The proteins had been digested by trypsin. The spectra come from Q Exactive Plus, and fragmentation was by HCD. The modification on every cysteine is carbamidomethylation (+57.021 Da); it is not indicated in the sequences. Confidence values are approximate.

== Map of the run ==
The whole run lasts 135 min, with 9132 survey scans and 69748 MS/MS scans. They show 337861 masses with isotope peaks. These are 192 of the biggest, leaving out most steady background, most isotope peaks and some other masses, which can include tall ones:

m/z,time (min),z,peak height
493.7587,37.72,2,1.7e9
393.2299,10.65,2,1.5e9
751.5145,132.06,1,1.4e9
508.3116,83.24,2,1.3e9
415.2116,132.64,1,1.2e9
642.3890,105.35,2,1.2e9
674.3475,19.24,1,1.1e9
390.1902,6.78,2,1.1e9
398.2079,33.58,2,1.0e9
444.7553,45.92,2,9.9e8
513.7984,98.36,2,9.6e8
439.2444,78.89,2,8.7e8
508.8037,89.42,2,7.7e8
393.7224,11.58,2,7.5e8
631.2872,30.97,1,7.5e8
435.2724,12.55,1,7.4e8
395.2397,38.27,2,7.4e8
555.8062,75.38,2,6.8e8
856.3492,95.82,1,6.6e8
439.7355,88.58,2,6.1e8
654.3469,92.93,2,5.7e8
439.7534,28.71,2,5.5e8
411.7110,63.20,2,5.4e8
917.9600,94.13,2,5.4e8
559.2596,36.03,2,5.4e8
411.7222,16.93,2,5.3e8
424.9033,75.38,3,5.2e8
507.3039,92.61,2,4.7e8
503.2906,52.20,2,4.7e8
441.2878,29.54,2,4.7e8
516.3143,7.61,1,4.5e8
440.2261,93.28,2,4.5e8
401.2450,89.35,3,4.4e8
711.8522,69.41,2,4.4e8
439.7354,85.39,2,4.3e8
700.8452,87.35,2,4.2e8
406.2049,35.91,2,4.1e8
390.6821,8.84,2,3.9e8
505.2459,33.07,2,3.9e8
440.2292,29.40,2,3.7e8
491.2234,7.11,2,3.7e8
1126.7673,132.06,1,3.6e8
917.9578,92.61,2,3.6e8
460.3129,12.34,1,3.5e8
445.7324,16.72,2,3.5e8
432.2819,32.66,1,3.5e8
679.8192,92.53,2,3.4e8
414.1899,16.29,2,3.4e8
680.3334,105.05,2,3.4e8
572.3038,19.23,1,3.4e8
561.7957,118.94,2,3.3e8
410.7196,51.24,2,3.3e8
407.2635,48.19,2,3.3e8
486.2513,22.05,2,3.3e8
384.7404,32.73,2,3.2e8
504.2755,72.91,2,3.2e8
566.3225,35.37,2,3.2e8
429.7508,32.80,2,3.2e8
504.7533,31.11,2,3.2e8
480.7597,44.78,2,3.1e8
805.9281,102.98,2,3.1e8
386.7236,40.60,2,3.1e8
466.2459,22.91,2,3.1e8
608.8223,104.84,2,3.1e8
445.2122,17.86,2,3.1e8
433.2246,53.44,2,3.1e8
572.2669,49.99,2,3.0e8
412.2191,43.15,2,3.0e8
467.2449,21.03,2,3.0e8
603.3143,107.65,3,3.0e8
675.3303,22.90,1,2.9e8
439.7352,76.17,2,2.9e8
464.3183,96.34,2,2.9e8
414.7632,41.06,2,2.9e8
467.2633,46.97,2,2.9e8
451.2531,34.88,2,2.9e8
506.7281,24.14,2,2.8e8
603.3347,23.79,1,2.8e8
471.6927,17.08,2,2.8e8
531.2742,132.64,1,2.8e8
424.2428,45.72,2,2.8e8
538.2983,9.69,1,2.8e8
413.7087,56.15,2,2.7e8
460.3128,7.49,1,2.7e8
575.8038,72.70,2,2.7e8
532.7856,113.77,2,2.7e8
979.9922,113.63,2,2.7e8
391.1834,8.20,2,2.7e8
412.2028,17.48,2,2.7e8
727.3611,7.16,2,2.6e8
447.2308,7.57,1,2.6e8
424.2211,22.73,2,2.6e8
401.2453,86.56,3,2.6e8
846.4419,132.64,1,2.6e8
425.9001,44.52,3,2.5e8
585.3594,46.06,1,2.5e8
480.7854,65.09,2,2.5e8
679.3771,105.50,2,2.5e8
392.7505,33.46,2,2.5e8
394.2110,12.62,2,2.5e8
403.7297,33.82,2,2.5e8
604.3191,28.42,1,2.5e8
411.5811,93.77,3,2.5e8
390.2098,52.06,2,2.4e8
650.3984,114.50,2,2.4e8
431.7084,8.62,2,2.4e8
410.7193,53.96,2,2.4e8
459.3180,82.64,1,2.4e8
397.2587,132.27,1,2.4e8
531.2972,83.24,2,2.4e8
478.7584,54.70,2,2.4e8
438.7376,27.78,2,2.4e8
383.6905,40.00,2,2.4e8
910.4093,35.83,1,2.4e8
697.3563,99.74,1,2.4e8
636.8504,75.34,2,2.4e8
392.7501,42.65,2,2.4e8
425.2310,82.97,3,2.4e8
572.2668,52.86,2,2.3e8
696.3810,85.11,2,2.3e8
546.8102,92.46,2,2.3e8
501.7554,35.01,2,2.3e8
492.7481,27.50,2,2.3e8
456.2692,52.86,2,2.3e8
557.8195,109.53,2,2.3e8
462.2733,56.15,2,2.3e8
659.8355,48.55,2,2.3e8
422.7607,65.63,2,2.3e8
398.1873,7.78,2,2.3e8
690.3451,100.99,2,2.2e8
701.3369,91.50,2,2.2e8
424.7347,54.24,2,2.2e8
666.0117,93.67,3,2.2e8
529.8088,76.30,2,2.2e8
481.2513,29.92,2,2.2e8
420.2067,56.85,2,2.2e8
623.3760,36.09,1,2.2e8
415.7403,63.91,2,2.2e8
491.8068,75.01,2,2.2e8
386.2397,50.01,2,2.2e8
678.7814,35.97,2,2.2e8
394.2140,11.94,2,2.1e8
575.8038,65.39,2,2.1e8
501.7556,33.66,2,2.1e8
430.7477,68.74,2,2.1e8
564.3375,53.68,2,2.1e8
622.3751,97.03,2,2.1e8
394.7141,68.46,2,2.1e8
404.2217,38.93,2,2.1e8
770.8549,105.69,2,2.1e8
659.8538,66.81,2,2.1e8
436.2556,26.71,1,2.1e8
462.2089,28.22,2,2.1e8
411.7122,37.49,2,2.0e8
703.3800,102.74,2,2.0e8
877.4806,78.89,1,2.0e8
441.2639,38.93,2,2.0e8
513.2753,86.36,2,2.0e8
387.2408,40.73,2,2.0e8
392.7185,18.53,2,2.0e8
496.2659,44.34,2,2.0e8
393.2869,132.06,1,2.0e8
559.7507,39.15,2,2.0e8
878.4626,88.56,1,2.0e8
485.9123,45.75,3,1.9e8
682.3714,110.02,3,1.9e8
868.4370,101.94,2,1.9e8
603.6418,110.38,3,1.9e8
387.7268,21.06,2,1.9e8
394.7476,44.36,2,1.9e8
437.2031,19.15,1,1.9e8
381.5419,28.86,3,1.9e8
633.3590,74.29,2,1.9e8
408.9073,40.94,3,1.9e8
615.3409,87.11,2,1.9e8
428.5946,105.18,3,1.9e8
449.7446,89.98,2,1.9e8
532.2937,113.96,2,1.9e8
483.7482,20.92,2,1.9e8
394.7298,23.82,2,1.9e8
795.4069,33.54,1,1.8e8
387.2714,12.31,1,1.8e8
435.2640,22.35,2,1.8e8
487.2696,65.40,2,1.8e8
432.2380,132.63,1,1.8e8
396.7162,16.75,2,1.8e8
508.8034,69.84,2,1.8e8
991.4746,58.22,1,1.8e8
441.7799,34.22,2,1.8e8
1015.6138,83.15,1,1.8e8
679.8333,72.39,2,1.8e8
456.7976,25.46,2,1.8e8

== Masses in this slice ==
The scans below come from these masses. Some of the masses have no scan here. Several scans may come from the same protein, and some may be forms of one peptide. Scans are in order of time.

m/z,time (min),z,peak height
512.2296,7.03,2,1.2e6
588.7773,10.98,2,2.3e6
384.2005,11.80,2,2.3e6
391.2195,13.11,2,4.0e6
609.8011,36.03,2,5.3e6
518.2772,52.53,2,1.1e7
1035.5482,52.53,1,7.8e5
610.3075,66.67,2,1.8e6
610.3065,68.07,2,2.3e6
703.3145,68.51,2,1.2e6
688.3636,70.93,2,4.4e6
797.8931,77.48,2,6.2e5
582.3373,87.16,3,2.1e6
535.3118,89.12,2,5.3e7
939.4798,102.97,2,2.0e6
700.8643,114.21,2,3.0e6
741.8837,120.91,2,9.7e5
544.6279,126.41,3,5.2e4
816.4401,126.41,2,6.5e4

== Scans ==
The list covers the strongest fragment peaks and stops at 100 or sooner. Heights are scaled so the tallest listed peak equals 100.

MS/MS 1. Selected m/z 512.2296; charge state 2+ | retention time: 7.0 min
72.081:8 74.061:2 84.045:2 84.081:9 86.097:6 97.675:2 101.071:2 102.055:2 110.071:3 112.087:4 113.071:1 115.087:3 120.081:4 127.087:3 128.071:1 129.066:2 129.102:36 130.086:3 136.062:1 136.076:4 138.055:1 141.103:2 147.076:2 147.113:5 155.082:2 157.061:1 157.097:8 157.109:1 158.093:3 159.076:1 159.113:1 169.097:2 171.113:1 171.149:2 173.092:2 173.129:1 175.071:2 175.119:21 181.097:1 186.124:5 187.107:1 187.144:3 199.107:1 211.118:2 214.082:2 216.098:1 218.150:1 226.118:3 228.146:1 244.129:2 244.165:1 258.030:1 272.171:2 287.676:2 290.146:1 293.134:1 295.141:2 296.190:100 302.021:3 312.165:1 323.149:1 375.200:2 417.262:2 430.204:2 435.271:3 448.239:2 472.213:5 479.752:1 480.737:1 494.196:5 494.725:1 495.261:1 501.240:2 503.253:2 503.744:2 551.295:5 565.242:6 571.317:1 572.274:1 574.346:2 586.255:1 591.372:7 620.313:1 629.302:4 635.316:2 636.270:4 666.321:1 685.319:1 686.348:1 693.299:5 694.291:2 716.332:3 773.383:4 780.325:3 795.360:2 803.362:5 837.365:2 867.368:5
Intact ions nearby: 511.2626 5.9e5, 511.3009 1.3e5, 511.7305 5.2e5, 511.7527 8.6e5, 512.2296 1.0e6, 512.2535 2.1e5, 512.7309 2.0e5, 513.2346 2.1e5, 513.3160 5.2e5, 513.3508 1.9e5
Peak annotations:
175.119  y1 +R
290.146  y2 +D
565.242  y5 +AGM[Oxidation]
636.270  y6 +A
693.299  y7 +G
780.325  y8 +S
867.368  y9 +S
157.097  b2 +GV
244.129  b3 +S
157.109  y1-H2O
158.093  y1-NH3
430.204  y4-CH4SO
501.240  y5-CH4SO
629.302  y7-CH4SO
716.332  y8-CH4SO
803.362  y9-CH4SO
226.118  b3-H2O
129.102  a2
216.098  int SGA
72.081  Imm-V
112.087  Imm-R-NH3
Candidate: GVSSGAAGM[Oxidation]DR - confident, 99%

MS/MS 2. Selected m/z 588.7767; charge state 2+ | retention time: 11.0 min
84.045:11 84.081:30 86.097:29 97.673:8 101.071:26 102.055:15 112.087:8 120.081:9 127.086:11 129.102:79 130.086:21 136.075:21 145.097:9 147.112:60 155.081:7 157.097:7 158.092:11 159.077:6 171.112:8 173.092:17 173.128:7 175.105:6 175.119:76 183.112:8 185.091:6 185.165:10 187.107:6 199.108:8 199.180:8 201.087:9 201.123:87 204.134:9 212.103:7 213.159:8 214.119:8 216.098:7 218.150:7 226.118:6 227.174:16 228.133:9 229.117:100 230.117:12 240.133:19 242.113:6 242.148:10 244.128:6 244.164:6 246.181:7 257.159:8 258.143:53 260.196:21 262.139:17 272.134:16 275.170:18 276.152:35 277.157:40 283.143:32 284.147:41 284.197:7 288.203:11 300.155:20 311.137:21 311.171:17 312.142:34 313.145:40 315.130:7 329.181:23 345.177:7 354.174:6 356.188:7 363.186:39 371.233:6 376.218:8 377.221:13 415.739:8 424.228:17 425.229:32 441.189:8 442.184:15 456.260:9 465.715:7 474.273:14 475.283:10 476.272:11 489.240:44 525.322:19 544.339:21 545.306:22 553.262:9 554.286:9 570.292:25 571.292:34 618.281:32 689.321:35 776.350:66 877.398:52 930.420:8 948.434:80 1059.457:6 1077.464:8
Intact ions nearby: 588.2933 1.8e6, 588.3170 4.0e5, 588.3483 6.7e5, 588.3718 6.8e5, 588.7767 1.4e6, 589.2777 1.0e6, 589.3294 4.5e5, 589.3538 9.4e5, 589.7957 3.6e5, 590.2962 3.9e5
Peak annotations:
175.119  y1 +R
489.240  y4 +GQE
618.281  y5 +E
689.321  y6 +A
776.350  y7 +S
877.398  y8 +T
948.434  y9 +A
229.117  b2 +VE
300.155  b3 +A
158.092  y1-NH3
930.420  y9-H2O
465.715  y9-H2O(2+)
1059.457  y10-H2O
201.123  a2
315.130  int EGQ
84.045  Imm-E-H2O
101.071  Imm-Q
102.055  Imm-E
112.087  Imm-R-NH3
Candidate: VEATSAEGQER - confident, 99%

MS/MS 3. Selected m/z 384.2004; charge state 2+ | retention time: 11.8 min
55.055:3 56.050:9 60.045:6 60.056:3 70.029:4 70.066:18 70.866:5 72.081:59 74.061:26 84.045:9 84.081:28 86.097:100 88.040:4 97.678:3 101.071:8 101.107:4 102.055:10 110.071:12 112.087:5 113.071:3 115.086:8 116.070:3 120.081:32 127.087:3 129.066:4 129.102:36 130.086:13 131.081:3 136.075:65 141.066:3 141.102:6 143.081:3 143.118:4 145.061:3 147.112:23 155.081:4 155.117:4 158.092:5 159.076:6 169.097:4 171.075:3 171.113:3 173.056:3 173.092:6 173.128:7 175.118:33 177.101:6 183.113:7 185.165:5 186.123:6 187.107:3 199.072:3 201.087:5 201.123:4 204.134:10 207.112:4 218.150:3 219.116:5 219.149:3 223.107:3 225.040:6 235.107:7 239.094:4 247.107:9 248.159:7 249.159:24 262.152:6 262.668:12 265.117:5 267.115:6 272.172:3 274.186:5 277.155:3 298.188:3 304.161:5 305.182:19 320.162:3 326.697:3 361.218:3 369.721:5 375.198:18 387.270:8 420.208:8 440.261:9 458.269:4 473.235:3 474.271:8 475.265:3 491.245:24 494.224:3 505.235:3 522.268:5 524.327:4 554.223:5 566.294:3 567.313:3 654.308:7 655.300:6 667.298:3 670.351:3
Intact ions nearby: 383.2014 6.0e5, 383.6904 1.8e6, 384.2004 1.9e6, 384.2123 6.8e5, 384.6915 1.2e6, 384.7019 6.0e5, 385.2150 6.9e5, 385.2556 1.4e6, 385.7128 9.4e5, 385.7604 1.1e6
Peak annotations:
147.112  y1 +K
204.134  y2 +G
305.182  y3 +T
420.208  y4 +N[Deamidated]
491.245  y5 +A
654.308  y6 +Y
277.155  b2 +LY
129.102  y1-H2O
130.086  y1-NH3
186.123  y2-H2O
187.107  y2-NH3
473.235  y5-H2O
249.159  a2
375.198  precursor-H2O(2+)
74.061  Imm-T
84.081  Imm-K-NH3
86.097  Imm-L/I
101.107  Imm-K
136.075  Imm-Y
Candidate: LYAN[Deamidated]TGK - probable, 95%

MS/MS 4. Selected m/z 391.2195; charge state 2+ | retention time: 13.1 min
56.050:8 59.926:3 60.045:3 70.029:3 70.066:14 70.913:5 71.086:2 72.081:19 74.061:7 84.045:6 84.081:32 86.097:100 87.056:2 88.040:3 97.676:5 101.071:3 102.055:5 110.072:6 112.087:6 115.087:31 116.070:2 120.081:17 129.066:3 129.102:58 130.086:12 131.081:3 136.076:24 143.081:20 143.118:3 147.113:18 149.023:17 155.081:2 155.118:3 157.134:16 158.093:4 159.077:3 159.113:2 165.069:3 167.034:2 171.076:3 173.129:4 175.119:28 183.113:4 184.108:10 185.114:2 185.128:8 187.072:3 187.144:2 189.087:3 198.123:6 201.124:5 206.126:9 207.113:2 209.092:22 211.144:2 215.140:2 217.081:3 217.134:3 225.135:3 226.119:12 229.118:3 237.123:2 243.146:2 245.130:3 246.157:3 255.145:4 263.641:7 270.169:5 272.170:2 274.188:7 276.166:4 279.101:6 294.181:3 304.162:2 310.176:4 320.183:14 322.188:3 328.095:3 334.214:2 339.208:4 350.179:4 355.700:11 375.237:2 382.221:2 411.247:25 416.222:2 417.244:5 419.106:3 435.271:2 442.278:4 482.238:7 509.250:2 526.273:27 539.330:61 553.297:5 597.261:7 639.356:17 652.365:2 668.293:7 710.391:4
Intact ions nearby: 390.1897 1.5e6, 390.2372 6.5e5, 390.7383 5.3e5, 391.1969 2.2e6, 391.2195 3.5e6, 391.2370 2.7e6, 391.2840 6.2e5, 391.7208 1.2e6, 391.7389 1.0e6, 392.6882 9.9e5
Peak annotations:
175.119  y1 +R
274.188  y2 +V
411.247  y3 +H
526.273  y4 +N[Deamidated]
263.641  y4(2+)
639.356  y5 +L
320.183  y5(2+)
710.391  y6 +A
355.700  y6(2+)
143.081  b2 +AA
304.162  b6(2+)
158.093  y1-NH3
509.250  y4-NH3
115.087  a2
72.081  Imm-V
86.097  Imm-L/I
110.072  Imm-H
112.087  Imm-R-NH3
Candidate: AALN[Deamidated]HVR - confident, 99%

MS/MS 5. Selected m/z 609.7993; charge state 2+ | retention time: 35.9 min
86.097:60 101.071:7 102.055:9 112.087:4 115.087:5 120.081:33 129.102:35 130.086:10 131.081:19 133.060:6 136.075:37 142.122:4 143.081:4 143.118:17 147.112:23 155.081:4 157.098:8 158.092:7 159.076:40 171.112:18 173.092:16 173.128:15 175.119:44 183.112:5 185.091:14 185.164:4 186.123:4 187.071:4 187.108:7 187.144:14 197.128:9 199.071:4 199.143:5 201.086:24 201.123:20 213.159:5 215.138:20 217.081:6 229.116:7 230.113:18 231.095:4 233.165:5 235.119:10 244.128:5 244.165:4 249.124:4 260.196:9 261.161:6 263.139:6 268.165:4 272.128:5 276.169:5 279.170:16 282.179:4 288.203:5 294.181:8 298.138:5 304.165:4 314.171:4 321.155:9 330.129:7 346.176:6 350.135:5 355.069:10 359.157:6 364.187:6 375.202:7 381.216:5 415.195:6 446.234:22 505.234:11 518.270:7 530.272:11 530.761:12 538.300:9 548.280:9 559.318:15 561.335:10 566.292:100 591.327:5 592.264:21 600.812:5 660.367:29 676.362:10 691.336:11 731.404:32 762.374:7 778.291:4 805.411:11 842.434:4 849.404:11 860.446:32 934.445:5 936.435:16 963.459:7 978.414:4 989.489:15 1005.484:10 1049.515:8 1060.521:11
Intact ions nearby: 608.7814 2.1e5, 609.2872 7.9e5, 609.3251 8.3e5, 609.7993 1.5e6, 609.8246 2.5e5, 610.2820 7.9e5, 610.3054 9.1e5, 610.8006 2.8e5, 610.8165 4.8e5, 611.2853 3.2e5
Peak annotations:
175.119  y1 +R
304.165  y2 +E
375.202  y3 +A
446.234  y4 +A
559.318  y5 +L
660.367  y6 +T
731.404  y7 +A
860.446  y8 +E
989.489  y9 +E
1060.521  y10 +A
530.761  y10(2+)
159.076  b2 +SA
230.113  b3 +A
359.157  b4 +E
158.092  y1-NH3
842.434  y8-H2O
131.081  a2
330.129  int AEE
86.097  Imm-L/I
102.055  Imm-E
112.087  Imm-R-NH3
Candidate: SAAEEATLAAER - confident, 99%

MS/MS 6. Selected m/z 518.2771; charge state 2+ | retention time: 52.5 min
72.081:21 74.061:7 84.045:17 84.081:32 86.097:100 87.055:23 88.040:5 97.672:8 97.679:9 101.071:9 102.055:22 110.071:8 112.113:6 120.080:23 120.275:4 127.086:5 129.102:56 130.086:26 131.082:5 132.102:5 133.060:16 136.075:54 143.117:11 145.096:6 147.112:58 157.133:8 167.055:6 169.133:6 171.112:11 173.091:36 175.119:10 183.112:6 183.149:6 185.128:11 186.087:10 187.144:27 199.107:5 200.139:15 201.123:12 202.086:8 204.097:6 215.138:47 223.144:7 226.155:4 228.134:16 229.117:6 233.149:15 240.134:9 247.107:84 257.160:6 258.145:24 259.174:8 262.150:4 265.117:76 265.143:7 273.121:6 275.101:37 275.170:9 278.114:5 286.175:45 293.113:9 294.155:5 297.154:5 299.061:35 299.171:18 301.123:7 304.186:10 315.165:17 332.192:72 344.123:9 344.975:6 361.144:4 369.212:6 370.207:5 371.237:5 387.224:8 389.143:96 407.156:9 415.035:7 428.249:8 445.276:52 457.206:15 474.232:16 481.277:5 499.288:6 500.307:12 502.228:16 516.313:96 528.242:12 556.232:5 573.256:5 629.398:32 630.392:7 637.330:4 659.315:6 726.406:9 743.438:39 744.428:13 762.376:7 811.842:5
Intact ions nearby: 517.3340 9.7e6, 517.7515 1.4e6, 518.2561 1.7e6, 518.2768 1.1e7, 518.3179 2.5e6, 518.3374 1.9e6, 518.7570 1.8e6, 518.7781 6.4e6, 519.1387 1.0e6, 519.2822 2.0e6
Peak annotations:
147.112  y1 +K
275.170  y2 +Q
332.192  y3 +G
445.276  y4 +L
223.144  y4(2+)
516.313  y5 +A
629.398  y6 +L
743.438  y7 +N
293.113  b2 +EY
407.156  b3 +N
129.102  y1-H2O
130.086  y1-NH3
257.160  y2-H2O
258.145  y2-NH3
315.165  y3-NH3
428.249  y4-NH3
499.288  y5-NH3
726.406  y7-NH3
275.101  b2-H2O
389.143  b3-H2O
502.228  b4-H2O
102.055  a1
265.117  a2
143.117  int LG-CO
157.133  int LA-CO
171.112  int LG
185.128  int LA
186.087  int GQ
200.139  int NL-CO
228.134  int NL
278.114  int YN
299.171  int NLA
370.207  int ALGQ
84.045  Imm-E-H2O
84.081  Imm-K-NH3
86.097  Imm-L/I
87.055  Imm-N
101.071  Imm-Q
136.075  Imm-Y
Candidate: EYNLALGQK - confident, 99%

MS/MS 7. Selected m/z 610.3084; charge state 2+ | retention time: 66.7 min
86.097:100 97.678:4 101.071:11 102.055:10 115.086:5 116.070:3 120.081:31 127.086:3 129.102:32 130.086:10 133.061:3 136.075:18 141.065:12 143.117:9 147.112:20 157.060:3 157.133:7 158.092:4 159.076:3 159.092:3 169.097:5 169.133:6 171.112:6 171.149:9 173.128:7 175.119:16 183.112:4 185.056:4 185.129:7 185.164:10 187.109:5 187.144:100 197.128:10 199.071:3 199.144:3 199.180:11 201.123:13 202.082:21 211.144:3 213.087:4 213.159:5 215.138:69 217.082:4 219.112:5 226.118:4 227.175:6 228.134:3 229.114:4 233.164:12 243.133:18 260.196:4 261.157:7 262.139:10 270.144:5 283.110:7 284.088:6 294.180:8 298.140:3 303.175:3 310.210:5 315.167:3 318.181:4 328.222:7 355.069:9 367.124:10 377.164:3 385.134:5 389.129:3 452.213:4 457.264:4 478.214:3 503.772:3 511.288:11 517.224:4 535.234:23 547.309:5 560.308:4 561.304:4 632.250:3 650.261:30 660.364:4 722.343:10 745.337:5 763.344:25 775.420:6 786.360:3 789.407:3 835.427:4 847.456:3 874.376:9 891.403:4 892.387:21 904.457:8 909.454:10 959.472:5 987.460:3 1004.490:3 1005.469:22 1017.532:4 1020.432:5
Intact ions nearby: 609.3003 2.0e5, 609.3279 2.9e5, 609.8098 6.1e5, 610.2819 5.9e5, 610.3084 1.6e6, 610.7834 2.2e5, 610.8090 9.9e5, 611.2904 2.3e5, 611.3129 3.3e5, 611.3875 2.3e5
Peak annotations:
147.112  y1 +K
262.139  y2 +N[Deamidated]
377.164  y3 +D
478.214  y4 +T
535.234  y5 +G
650.261  y6 +D
763.344  y7 +L
892.387  y8 +E
1005.469  y9 +I
215.138  b2 +TL
328.222  b3 +I
457.264  b4 +E
129.102  y1-H2O
130.086  y1-NH3
517.224  y5-H2O
632.250  y6-H2O
745.337  y7-H2O
874.376  y8-H2O
987.460  y9-H2O
197.128  b2-H2O
310.210  b3-H2O
187.144  a2
141.065  int GT-H2O
159.076  int GT
199.071  int TD-H2O
199.180  int LI-CO
217.082  int TD
227.175  int LI
243.133  int IE
389.129  int DGTD
86.097  Imm-L/I
102.055  Imm-E
Candidate: TLIELDGTDN[Deamidated]K - confident, 99%

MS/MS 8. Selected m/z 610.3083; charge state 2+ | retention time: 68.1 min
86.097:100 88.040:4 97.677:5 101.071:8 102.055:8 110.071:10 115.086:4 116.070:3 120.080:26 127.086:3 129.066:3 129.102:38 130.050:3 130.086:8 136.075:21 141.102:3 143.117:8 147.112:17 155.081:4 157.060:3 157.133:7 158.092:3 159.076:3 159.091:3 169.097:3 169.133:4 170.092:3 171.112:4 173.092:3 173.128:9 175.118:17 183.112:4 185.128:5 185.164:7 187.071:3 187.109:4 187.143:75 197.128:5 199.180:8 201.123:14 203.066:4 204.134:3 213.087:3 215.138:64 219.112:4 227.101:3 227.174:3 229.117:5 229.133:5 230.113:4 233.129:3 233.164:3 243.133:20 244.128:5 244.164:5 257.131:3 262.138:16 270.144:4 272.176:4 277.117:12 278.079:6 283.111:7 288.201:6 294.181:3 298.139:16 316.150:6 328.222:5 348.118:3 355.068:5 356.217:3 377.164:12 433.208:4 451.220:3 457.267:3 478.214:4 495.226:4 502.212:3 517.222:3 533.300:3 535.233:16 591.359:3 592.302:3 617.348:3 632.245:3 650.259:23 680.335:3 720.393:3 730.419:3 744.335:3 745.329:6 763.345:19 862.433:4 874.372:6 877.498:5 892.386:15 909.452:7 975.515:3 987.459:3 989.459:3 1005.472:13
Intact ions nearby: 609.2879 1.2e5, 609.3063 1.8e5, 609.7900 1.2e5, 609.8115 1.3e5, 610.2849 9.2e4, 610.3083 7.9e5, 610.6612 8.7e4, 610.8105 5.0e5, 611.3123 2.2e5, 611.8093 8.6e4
Same precursor as scan 7. Shared peaks include that scan's y2, y3, y4, y5, y6, y7, y8 and y9.
Peak annotations:
147.112  y1 +K
262.138  y2 +N[Deamidated]
377.164  y3 +D
478.214  y4 +T
535.233  y5 +G
650.259  y6 +D
763.345  y7 +L
892.386  y8 +E
1005.472  y9 +I
215.138  b2 +TL
328.222  b3 +I
457.267  b4 +E
129.102  y1-H2O
130.086  y1-NH3
244.128  y2-H2O
517.222  y5-H2O
632.245  y6-H2O
745.329  y7-H2O
874.372  y8-H2O
987.459  y9-H2O
197.128  b2-H2O
187.143  a2
159.076  int GT
199.180  int LI-CO
201.123  int LD-CO
227.174  int LI
229.117  int LD
243.133  int IE
356.217  int LIE
86.097  Imm-L/I
88.040  Imm-D
102.055  Imm-E
Candidate: TLIELDGTDN[Deamidated]K - confident, 99%

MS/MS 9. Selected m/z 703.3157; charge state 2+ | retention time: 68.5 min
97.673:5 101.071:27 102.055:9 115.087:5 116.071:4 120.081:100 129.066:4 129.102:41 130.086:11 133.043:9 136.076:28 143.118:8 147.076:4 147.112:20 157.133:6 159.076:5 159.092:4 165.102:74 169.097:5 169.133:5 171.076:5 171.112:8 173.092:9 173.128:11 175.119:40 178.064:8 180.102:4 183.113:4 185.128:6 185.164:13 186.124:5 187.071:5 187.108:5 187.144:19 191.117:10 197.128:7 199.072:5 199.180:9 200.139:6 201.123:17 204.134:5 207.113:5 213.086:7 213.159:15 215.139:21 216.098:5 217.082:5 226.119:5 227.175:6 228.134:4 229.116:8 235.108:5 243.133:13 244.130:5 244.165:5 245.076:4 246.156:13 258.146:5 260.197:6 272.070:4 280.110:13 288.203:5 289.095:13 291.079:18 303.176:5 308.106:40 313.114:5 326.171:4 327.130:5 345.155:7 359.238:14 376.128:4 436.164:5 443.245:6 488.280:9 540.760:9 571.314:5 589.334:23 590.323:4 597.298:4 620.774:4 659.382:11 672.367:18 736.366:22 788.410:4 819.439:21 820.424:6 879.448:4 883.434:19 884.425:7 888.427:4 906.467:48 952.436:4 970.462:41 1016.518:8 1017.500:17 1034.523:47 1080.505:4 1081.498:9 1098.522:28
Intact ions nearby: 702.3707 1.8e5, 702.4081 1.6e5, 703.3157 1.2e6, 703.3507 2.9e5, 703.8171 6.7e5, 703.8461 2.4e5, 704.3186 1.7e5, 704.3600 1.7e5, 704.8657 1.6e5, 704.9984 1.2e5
Peak annotations:
175.119  y1 +R
246.156  y2 +A
359.238  y3 +L
488.280  y4 +E
589.334  y5 +T
736.366  y6 +M[Oxidation]
883.434  y7 +F
970.462  y8 +S
1098.522  y9 +Q
308.106  b2 +FC
436.164  b3 +Q
571.314  y5-H2O
672.367  y6-CH4SO
819.439  y7-CH4SO
906.467  y8-CH4SO
1034.523  y9-CH4SO
1080.505  y9-H2O
1081.498  y9-NH3
540.760  y9-H2O(2+)
620.774  y10-H2O(2+)
280.110  a2
376.128  int CQS
101.071  Imm-Q
102.055  Imm-E
120.081  Imm-F
133.043  Imm-C(cam)
Candidate: FCQSFM[Oxidation]TELAR - confident, 99%

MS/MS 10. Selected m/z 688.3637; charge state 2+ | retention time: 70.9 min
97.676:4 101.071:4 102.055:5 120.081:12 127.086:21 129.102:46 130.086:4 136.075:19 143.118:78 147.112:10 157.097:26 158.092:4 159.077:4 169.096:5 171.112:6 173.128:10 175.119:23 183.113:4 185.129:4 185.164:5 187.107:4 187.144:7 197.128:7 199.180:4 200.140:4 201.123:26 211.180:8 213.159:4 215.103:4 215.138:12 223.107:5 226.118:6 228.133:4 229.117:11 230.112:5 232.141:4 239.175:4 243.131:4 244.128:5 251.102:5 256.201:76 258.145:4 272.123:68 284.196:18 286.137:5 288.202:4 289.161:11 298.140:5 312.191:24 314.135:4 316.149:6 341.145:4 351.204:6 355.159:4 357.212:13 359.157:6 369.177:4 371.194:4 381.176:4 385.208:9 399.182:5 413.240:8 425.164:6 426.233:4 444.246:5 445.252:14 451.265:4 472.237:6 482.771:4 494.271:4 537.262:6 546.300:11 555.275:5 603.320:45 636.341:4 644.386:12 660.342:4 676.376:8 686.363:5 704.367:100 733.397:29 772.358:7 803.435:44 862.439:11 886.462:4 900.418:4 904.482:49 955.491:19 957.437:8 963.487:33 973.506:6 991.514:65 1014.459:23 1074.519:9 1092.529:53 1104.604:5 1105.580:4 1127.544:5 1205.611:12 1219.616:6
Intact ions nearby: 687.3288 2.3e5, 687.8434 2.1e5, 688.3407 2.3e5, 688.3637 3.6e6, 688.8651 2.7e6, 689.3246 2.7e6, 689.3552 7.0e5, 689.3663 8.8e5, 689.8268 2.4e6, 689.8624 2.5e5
Peak annotations:
175.119  y1 +R
232.141  y2 +G
289.161  y3 +G
445.252  y5 +GV
546.300  y6 +T
603.320  y7 +G
704.367  y8 +T
803.435  y9 +V
904.482  y10 +T
991.514  y11 +S
1104.604  y12 +L
1219.616  y13 +D
157.097  b2 +GV
272.123  b3 +D
385.208  b4 +L
472.237  b5 +S
158.092  y1-NH3
686.363  y8-H2O
973.506  y11-H2O
555.275  b6-H2O
129.102  a2
244.128  a3
357.212  a4
444.246  a5
159.077  int TG
173.128  int LS-CO
183.113  int LS-H2O
187.107  int VD-CO
201.123  int LS
215.103  int VD
229.117  int DL
258.145  int VTG
298.140  int DLS-H2O
316.149  int DLS
Candidate: GVDLSTVTGTGVGGR - confident, 99%

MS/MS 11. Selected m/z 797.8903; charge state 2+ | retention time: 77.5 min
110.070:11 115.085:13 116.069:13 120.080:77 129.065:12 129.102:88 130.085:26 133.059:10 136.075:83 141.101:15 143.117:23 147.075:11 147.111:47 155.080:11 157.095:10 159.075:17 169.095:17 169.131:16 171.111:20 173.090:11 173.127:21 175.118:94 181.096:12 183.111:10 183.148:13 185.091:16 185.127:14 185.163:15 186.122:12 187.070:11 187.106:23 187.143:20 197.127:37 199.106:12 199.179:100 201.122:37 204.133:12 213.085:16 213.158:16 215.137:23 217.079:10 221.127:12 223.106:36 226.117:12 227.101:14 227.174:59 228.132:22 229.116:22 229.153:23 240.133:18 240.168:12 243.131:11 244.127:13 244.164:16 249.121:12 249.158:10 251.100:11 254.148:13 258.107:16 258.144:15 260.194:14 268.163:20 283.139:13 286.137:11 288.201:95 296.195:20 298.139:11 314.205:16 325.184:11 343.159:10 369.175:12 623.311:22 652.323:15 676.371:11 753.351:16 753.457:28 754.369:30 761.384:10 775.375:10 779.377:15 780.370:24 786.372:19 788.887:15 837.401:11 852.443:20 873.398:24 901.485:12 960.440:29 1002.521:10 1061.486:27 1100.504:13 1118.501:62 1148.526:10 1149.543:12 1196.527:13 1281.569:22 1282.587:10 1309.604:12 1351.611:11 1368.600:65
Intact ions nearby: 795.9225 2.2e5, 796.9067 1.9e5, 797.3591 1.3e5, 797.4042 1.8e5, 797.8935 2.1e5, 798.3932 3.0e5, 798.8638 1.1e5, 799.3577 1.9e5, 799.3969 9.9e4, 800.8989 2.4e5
Peak annotations:
175.118  y1 +R
288.201  y2 +I
623.311  y5 +GYD
786.372  y6 +Y
873.398  y7 +S
960.440  y8 +S
1061.486  y9 +T
1118.501  y10 +G
1281.569  y11 +Y
1368.600  y12 +S
227.174  b2 +II
314.205  b3 +S
1100.504  y10-H2O
296.195  b3-H2O
199.179  a2
788.887  precursor-H2O(2+)
136.075  Imm-Y
Candidate: IISYGTSSYGYDIR - confident, 99%

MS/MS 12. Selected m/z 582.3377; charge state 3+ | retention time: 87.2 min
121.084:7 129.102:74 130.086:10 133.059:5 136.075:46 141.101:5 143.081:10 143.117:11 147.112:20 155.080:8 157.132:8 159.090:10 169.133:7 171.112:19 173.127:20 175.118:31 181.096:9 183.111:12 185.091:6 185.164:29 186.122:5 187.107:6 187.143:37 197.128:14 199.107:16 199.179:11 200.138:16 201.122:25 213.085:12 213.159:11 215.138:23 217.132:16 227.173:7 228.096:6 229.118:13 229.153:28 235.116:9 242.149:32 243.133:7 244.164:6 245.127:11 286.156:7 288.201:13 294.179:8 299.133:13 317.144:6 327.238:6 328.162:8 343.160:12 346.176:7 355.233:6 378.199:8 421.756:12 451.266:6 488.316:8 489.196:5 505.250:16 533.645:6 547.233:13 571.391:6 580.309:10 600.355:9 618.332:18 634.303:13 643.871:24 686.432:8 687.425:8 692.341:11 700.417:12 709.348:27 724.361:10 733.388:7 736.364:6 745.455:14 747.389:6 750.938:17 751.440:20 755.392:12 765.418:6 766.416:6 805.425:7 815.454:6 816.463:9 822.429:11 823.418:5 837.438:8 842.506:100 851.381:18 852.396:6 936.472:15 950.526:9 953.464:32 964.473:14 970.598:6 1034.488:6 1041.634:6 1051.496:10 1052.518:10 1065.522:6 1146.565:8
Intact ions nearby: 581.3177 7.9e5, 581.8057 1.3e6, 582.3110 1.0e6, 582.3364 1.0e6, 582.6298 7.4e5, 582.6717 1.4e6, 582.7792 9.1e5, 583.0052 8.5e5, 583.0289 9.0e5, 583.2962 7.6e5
Peak annotations:
175.118  y1 +R
288.201  y2 +L
488.316  y4 +VT
745.455  y7 +GTV
842.506  y8 +P
421.756  y8(2+)
970.598  y9 +K
1041.634  y10 +A
600.355  y12(2+) +GT
643.871  y13(2+) +S
700.417  y14(2+) +I
750.938  y15(2+) +T
245.127  b2 +FP
346.176  b3 +T
186.122  y3-H2O(2+)
328.162  b3-H2O
217.132  a2
317.144  int SGTA
751.440  y15(2+) iso1
Candidate: FPTISGTAKPGTVVTLR - confident, 99%

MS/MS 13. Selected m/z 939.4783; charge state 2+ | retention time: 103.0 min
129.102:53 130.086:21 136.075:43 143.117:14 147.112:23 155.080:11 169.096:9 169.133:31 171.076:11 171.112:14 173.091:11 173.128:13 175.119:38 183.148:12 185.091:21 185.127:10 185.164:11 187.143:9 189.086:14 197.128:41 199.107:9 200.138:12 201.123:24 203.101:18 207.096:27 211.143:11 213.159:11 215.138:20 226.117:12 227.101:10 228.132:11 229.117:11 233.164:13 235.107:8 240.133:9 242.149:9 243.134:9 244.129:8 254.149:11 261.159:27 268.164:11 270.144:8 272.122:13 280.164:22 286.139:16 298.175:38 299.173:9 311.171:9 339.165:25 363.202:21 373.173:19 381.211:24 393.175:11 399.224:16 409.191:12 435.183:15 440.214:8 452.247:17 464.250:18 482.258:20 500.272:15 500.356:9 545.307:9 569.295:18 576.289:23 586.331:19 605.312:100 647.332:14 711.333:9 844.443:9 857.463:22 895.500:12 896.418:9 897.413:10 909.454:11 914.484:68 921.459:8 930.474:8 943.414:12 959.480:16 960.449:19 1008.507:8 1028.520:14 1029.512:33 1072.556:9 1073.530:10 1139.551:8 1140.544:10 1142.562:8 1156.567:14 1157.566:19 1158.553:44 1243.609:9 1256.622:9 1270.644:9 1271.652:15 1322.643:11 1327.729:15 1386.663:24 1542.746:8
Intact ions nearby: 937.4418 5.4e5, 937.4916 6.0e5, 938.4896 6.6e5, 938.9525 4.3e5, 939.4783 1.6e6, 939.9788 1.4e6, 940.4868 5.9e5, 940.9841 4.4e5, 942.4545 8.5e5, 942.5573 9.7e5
Peak annotations:
175.119  y1 +R
576.289  y5
647.332  y6 +A
857.463  y8 +PL
914.484  y9 +G
1028.520  y10 +N
1157.566  y11 +E
1270.644  y12 +I
173.091  b2 +TA
393.175  b4 +YG
1139.551  y11-H2O
1140.544  y11-NH3
155.080  b2-H2O
136.075  Imm-Y
1271.652  y12 iso1
Candidate: TAYGVNIENGPLAGLCAR with an M+2 precursor - probable, 85%; or TAYGVNIEN[Deamidated]GPLAGLCAR with an M+1 precursor - unlikely, 10%

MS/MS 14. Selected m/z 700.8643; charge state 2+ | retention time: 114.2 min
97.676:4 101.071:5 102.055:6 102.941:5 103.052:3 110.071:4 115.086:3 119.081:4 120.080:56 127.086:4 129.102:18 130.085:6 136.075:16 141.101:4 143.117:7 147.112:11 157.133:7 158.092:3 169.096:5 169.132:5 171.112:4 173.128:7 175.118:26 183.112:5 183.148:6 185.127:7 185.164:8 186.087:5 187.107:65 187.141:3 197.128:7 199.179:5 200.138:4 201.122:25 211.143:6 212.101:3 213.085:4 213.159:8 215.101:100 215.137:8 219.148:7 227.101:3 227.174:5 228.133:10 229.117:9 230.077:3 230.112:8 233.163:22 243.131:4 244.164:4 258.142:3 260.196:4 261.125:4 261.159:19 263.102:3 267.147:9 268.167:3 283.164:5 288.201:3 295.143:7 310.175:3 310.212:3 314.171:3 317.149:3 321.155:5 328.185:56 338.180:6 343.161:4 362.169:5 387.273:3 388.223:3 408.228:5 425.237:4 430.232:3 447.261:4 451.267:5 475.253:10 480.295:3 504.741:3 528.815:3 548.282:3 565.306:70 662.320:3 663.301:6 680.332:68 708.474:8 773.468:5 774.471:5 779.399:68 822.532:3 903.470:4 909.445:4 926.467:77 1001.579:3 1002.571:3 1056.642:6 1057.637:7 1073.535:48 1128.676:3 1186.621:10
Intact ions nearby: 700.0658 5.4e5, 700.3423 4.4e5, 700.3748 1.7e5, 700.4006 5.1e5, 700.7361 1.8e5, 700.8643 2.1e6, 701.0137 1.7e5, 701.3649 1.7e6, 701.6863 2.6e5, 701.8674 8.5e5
Peak annotations:
175.118  y1 +R
338.180  y2 +Y
451.267  y3 +I
565.306  y4 +N
680.332  y5 +D
779.399  y6 +V
926.467  y7 +F
1073.535  y8 +F
1186.621  y9 +L
215.101  b2 +DV
328.185  b3 +L
475.253  b4 +F
158.092  y1-NH3
321.155  y2-NH3
548.282  y4-NH3
662.320  y5-H2O
663.301  y5-NH3
909.445  y7-NH3
310.175  b3-H2O
187.107  a2
447.261  a4
185.164  int VL-CO
200.138  int NI-CO
213.159  int VL
228.133  int NI
230.077  int DN
233.163  int LF-CO
261.159  int LF
267.147  int FF-CO
295.143  int FF
343.161  int DNI
362.169  int FVD
408.228  int LFF
120.080  Imm-F
136.075  Imm-Y
Candidate: DVLFFVDNIYR - confident, 99%

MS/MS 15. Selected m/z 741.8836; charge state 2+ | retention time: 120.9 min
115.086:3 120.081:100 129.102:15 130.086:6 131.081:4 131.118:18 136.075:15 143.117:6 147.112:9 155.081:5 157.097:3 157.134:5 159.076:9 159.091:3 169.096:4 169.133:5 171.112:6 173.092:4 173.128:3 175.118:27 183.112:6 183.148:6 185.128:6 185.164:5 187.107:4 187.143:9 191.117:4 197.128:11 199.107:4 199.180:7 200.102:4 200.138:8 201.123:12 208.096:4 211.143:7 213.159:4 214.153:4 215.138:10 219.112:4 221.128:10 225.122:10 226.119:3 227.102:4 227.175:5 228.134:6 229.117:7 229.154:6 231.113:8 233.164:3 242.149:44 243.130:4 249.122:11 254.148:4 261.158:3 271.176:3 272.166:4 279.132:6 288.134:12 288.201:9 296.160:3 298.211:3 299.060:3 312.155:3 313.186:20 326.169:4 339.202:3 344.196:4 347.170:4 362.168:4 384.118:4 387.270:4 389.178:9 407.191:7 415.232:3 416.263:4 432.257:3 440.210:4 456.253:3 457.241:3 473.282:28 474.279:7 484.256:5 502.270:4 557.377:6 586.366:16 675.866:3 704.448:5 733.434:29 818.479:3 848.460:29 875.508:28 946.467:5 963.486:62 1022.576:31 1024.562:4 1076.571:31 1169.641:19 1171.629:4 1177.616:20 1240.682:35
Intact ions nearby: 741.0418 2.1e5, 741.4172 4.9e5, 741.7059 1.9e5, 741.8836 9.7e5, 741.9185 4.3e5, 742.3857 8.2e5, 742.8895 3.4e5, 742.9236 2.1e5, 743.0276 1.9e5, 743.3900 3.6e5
Peak annotations:
175.118  y1 +R
288.201  y2 +L
416.263  y3 +Q
473.282  y4 +G
586.366  y5 +L
733.434  y6 +F
848.460  y7 +D
963.486  y8 +D
1076.571  y9 +L
1177.616  y10 +T
159.076  b2 +GT
407.191  b4 +FT
271.176  y2-NH3
456.253  y4-NH3
946.467  y8-NH3
288.134  b3-H2O
389.178  b4-H2O
502.270  b5-H2O
131.081  a2
143.117  int LG-CO
171.112  int LG
187.143  int TL-CO
197.128  int TL-H2O
201.123  int LD-CO
214.153  int QL-CO
215.138  int TL
221.128  int TF-CO
229.117  int LD
231.113  int TF-H2O
233.164  int FL-CO
242.149  int QL
249.122  int TF
261.158  int FL
120.081  Imm-F
Candidate: GTFTLDDFLGQLR - confident, 99%

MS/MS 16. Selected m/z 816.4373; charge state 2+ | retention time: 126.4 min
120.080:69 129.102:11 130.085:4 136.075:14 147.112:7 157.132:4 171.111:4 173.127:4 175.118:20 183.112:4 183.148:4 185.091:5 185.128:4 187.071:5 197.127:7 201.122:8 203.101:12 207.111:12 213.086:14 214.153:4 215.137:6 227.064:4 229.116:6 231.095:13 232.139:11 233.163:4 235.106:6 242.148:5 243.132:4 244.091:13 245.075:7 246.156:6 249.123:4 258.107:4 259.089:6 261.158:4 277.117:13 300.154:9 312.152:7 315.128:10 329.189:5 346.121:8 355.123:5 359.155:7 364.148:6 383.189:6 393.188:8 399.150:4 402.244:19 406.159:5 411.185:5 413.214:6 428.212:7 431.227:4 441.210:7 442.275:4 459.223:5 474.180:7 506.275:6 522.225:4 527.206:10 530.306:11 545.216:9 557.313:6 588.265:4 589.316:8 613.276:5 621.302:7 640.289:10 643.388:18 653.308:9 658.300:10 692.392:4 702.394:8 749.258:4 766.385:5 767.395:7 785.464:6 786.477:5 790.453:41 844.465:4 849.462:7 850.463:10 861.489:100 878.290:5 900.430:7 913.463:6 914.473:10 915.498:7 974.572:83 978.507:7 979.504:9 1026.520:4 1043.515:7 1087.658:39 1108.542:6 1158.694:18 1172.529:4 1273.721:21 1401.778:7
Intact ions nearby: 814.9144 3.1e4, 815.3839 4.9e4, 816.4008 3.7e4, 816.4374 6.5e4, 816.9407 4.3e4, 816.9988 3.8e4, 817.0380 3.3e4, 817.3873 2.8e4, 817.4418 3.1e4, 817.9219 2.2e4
Peak annotations:
175.118  y1 +R
232.139  y2 +G
402.244  y4 +GL
530.306  y5 +Q
643.388  y6 +L
790.453  y7 +F
861.489  y8 +A
974.572  y9 +I
1087.658  y10 +L
1158.694  y11 +A
1273.721  y12 +D
1401.778  y13 +Q
231.095  b2 +TE
359.155  b3 +Q
474.180  b4 +D
545.216  b5 +A
658.300  b6 +L
844.465  y8-NH3
692.392  y13-H2O(2+)
213.086  b2-H2O
527.206  b5-H2O
640.289  b6-H2O
203.101  a2
157.132  int AL-CO
171.111  int GL
185.128  int AL
187.071  int DA
214.153  int LQ-CO
233.163  int FL-CO
242.148  int LQ
244.091  int QD
258.107  int EQ
261.158  int FL
300.154  int DAL
315.128  int QDA
428.212  int QDAL
120.080  Imm-F
Candidate: TEQDALIAFLQGLGR - confident, 99%

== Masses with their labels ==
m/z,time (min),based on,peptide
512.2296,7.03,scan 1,GVSSGAAGM[Oxidation]DR
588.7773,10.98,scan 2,VEATSAEGQER
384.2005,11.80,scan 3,LYAN[Deamidated]TGK
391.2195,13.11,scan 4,AALN[Deamidated]HVR
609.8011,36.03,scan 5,SAAEEATLAAER
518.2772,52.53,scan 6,EYNLALGQK
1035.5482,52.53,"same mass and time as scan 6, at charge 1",EYNLALGQK
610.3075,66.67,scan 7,TLIELDGTDN[Deamidated]K
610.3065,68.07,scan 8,TLIELDGTDN[Deamidated]K
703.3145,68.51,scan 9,FCQSFM[Oxidation]TELAR
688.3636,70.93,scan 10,GVDLSTVTGTGVGGR
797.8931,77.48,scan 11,IISYGTSSYGYDIR
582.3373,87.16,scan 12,FPTISGTAKPGTVVTLR
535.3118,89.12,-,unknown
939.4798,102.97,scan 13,TAYGVNIENGPLAGLCAR with an M+2 precursor
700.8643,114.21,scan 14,DVLFFVDNIYR
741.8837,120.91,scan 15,GTFTLDDFLGQLR
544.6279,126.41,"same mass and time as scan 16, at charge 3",TEQDALIAFLQGLGR
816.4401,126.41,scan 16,TEQDALIAFLQGLGR